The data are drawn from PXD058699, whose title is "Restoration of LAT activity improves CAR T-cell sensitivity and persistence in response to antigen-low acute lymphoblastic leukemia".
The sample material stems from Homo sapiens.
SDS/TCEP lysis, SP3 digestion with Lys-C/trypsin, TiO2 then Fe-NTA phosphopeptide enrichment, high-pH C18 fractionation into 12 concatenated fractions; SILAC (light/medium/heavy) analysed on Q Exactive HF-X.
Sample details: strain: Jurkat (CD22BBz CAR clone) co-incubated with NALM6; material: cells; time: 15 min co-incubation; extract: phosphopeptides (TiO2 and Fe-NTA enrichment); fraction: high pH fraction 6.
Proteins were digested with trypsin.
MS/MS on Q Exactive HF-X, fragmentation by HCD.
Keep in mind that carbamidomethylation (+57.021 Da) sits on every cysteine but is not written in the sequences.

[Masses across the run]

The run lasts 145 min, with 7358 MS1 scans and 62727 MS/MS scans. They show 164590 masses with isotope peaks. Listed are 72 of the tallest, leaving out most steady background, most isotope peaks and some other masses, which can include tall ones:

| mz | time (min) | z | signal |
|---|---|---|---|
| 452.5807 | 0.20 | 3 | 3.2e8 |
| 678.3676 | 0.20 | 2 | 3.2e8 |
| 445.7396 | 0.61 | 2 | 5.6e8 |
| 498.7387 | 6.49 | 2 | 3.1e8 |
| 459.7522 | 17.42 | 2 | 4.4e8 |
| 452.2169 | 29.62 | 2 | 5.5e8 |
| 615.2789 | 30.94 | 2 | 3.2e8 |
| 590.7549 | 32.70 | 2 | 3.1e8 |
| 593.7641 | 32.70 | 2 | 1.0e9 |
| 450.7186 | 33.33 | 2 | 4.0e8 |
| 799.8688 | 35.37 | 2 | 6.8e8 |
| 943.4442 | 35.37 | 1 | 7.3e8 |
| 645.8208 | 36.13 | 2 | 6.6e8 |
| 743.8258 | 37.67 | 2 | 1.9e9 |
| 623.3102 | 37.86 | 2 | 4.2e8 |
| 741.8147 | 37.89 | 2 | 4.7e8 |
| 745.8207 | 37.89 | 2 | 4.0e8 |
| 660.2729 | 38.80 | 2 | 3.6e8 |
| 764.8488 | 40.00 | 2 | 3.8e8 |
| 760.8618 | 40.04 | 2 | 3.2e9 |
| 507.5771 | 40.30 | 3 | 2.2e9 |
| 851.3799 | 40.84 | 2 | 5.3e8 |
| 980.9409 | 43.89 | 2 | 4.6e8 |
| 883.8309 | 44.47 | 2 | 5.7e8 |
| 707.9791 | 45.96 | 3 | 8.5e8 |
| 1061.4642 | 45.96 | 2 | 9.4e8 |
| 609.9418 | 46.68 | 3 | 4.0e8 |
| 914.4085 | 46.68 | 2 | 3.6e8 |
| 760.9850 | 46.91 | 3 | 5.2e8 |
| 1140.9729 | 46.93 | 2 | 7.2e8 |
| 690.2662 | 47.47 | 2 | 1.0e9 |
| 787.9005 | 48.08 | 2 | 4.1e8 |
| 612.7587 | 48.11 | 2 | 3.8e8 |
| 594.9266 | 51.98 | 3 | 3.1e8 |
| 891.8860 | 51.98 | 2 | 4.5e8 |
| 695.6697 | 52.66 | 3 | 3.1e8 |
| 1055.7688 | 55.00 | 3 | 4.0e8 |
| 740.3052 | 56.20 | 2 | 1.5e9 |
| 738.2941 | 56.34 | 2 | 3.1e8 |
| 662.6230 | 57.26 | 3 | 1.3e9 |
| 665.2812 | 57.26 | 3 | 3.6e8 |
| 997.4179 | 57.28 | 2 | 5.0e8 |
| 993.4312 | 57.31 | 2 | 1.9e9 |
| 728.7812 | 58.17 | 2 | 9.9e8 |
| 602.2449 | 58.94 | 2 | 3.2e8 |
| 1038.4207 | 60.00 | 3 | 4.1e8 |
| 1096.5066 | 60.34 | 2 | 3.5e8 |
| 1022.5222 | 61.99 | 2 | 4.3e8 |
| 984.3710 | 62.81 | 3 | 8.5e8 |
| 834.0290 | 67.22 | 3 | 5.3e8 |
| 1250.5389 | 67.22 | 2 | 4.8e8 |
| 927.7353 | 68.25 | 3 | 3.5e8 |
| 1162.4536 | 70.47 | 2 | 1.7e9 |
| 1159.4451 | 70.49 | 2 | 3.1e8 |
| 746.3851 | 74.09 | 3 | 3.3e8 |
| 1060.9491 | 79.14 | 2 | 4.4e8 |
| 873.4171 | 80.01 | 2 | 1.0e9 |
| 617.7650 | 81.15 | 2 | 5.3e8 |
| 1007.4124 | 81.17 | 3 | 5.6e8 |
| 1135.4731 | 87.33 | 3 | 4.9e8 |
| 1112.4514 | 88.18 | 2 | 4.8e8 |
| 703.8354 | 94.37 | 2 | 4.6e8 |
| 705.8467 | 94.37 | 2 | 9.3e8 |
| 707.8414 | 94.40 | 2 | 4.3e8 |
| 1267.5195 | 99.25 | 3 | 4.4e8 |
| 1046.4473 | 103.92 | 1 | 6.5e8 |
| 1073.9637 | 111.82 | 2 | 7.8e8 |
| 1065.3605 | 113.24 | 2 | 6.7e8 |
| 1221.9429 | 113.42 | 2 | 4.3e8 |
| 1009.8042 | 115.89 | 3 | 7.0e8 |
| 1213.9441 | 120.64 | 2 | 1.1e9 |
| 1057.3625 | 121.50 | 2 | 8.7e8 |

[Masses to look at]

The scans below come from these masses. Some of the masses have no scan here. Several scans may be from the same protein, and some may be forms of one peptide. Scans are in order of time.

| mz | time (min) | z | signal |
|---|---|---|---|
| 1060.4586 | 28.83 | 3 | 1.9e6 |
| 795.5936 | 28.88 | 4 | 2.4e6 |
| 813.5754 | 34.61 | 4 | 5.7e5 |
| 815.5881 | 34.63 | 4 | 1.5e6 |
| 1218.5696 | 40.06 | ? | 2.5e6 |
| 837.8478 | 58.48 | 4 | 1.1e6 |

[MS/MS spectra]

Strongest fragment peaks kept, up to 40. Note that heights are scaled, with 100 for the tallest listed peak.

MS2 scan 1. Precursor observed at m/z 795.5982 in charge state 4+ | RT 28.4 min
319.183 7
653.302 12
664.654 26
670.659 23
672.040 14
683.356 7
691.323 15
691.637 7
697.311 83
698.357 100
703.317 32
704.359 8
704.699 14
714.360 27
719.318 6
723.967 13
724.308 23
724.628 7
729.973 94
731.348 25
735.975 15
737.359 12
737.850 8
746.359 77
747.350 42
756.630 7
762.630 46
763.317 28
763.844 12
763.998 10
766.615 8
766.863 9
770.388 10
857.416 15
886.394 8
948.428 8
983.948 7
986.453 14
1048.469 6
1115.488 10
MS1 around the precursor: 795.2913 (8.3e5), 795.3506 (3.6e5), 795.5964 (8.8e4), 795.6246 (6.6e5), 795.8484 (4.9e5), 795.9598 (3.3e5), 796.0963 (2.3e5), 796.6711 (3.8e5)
Match: GSLT(+79.97)PHPAACDK(+4.03)DGQTDSAAEESSSQETSK(+4.03)
Confidence in the match: very weak
Close rivals: GS(+79.97)LTPHPAACDK(+4.03)DGQTDSAAEESSSQETSK(+4.03) - very weak; GSLTPHPAACDK(+4.03)DGQTDS(+79.97)AAEESSSQETSK(+4.03) - very weak; GSLTPHPAACDK(+4.03)DGQT(+79.97)DSAAEESSSQETSK(+4.03) - very weak
From: Peregrin (BRPF1, P55201), if the peptide is right
Annotated peaks for the leading candidate:
683.36 y6+
703.32 y20+++
770.39 y7+
857.42 y8+
948.43 b19-H3PO4++
983.95 b20-H3PO4++
986.45 y9+
1048.47 b21-H3PO4++
1115.49 y10+

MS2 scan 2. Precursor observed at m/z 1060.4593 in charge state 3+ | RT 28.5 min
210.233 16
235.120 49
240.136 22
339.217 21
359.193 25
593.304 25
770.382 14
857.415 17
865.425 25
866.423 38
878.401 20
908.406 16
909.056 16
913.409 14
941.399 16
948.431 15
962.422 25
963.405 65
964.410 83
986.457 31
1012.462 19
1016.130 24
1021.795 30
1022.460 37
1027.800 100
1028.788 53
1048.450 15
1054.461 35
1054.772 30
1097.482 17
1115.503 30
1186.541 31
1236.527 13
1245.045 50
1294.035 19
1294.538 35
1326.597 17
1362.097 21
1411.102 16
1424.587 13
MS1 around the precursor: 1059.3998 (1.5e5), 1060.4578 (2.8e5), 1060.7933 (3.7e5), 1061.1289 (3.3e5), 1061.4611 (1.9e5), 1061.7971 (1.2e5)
Match: GSLTPHPAACDK(+4.03)DGQTDS(+79.97)AAEESSSQETSK(+4.03)
Confidence in the match: strong
From: Peregrin (BRPF1, P55201)
Annotated peaks:
235.12 internal PH
240.14 b3-H2O+
339.22 y3+
359.19 b4+
593.30 b6+
770.38 y7+
857.42 y8+
878.40 b17++
948.43 b19-H3PO4++
986.46 y9+
1027.80 precursor-H3PO4+++
1054.46 precursor-H2O+++
1054.77 precursor-NH3+++
1097.48 y10-H2O+
1115.50 y10+
1186.54 y11+
1245.05 y24-H3PO4++
1294.04 y24++
1294.54 y24++ isotope
1326.60 y13-H3PO4+
1362.10 y26-H3PO4++
1411.10 y26++
1424.59 y13+

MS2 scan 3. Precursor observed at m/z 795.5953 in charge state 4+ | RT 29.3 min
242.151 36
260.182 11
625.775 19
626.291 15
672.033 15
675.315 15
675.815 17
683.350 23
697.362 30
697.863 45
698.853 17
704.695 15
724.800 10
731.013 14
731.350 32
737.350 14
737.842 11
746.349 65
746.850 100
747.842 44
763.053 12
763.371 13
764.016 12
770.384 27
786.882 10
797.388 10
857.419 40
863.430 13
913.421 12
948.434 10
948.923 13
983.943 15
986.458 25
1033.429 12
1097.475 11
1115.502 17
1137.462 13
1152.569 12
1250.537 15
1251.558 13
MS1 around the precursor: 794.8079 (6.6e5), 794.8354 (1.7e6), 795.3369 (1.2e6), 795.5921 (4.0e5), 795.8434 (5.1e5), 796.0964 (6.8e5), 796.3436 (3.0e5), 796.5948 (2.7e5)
Match: GSLT(+79.97)PHPAACDK(+4.03)DGQTDSAAEESSSQETSK(+4.03)
Confidence in the match: very weak
Close rivals: GS(+79.97)LTPHPAACDK(+4.03)DGQTDSAAEESSSQETSK(+4.03) - very weak; GSLTPHPAACDK(+4.03)DGQTDS(+79.97)AAEESSSQETSK(+4.03) - very weak; GSLTPHPAACDK(+4.03)DGQT(+79.97)DSAAEESSSQETSK(+4.03) - very weak
From: Peregrin (BRPF1, P55201), if the peptide is right
Annotated peaks for the leading candidate:
683.35 y6+
770.38 y7+
857.42 y8+
948.43 b19-H3PO4++
983.94 b20-H3PO4++
986.46 y9+
1115.50 y10+

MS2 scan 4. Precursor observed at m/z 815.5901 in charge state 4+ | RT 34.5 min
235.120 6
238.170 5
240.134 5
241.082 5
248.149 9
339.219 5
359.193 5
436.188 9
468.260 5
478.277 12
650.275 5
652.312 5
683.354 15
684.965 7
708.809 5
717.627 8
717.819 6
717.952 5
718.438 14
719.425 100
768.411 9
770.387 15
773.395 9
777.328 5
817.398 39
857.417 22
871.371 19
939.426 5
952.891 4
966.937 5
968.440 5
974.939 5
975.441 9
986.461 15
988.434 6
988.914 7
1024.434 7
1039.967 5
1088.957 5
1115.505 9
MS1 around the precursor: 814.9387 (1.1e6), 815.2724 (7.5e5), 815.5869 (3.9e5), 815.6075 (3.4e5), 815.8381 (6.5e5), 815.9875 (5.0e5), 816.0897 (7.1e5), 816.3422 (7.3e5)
Match: GSLTPHPAACDK(+4.03)DGQT(+79.97)DS(+79.97)AAEESSSQETSK(+4.03)
Confidence in the match: very weak
Close rivals: GSLT(+79.97)PHPAACDK(+4.03)DGQTDS(+79.97)AAEESSSQETSK(+4.03) - very weak; GS(+79.97)LT(+79.97)PHPAACDK(+4.03)DGQTDSAAEESSSQETSK(+4.03) - very weak; GS(+79.97)LTPHPAACDK(+4.03)DGQTDS(+79.97)AAEESSSQETSK(+4.03) - very weak
From: Peregrin (BRPF1, P55201), if the peptide is right
Annotated peaks for the leading candidate:
238.17 y2+
240.13 b3-H2O+
339.22 y3+
359.19 b4+
468.26 y4+
683.35 y6+
770.39 y7+
857.42 y8+
952.89 b18-H3PO4++
968.44 y9-H2O+
986.46 y9+
1115.51 y10+

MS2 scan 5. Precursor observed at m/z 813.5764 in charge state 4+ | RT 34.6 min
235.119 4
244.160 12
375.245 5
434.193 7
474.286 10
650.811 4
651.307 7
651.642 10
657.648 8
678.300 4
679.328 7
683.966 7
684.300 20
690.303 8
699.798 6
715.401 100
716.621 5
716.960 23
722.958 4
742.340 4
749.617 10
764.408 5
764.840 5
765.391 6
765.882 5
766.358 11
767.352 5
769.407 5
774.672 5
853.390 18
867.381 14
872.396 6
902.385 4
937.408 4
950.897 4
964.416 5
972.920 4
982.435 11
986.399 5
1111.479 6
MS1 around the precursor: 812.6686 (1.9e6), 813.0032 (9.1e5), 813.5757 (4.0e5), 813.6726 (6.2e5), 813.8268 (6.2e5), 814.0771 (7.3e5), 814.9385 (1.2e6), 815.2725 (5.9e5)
Match: GSLT(+79.97)PHPAACDKDGQTDS(+79.97)AAEESSSQETSK
Confidence in the match: weak
Close rivals: GS(+79.97)LTPHPAACDKDGQTDS(+79.97)AAEESSSQETSK - very weak; GSLT(+79.97)PHPAACDKDGQT(+79.97)DSAAEESSSQETSK - very weak; GSLTPHPAACDKDGQT(+79.97)DS(+79.97)AAEESSSQETSK - very weak
From: Peregrin (BRPF1, P55201), if the peptide is right
Annotated peaks for the leading candidate:
679.33 y6+
766.36 y7+
853.39 y8+
867.38 b17-H3PO4++
964.42 y9-H2O+
982.44 y9+
986.40 b19-H3PO4++
1111.48 y10+

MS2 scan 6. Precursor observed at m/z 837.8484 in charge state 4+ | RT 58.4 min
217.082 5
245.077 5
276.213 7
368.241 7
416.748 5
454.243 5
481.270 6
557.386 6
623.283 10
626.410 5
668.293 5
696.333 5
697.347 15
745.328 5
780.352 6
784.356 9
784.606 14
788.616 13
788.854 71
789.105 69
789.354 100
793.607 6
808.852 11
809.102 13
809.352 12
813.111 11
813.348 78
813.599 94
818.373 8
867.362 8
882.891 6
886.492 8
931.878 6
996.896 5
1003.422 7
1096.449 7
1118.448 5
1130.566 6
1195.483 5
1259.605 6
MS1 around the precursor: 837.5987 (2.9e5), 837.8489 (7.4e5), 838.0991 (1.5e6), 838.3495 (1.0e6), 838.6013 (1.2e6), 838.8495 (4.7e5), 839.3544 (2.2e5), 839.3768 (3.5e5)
Match: R(+6.02)LPALS(+79.97)HS(+79.97)EGEEDEDEEEDEGK(+4.03)GWSSEK(+4.03)
Confidence in the match: very strong
From: Peregrin (BRPF1, P55201)
Annotated peaks:
276.21 b2+
454.24 y4+
557.39 b5+
623.28 b11-H3PO4++
626.41 b6-H3PO4+
697.35 y6+
745.33 b13-H3PO4++
813.35 precursor-H3PO4++++
813.60 precursor-H3PO4++++ isotope
867.36 b15-H3PO4++
886.49 y8+
931.88 b16-H3PO4++
1003.42 y17++
1096.45 y19++
1118.45 b19-H3PO4++
1130.57 y10+
1195.48 y21-H3PO4++
1259.61 y11+

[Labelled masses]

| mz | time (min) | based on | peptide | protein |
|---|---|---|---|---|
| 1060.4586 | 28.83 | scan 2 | GSLTPHPAACDK(+4.03)DGQTDS(+79.97)AAEESSSQETSK(+4.03) | BRPF1 |
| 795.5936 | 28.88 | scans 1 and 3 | GSLT(+79.97)PHPAACDK(+4.03)DGQTDSAAEESSSQETSK(+4.03) (only a guess) | BRPF1, if the peptide is right |
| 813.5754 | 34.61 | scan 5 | GSLT(+79.97)PHPAACDKDGQTDS(+79.97)AAEESSSQETSK (only a guess) | BRPF1, if the peptide is right |
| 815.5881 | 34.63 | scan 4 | GSLTPHPAACDK(+4.03)DGQT(+79.97)DS(+79.97)AAEESSSQETSK(+4.03) (only a guess) | BRPF1, if the peptide is right |
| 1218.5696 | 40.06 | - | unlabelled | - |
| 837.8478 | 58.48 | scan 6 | R(+6.02)LPALS(+79.97)HS(+79.97)EGEEDEDEEEDEGK(+4.03)GWSSEK(+4.03) | BRPF1 |

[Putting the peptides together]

- Scans 2 and 6: 2 peptides of Peregrin (BRPF1, P55201). These scans cover residues 455-482 and 843-872 of its 1214 residues. Scans 1, 3, 4 and 5 may belong here too.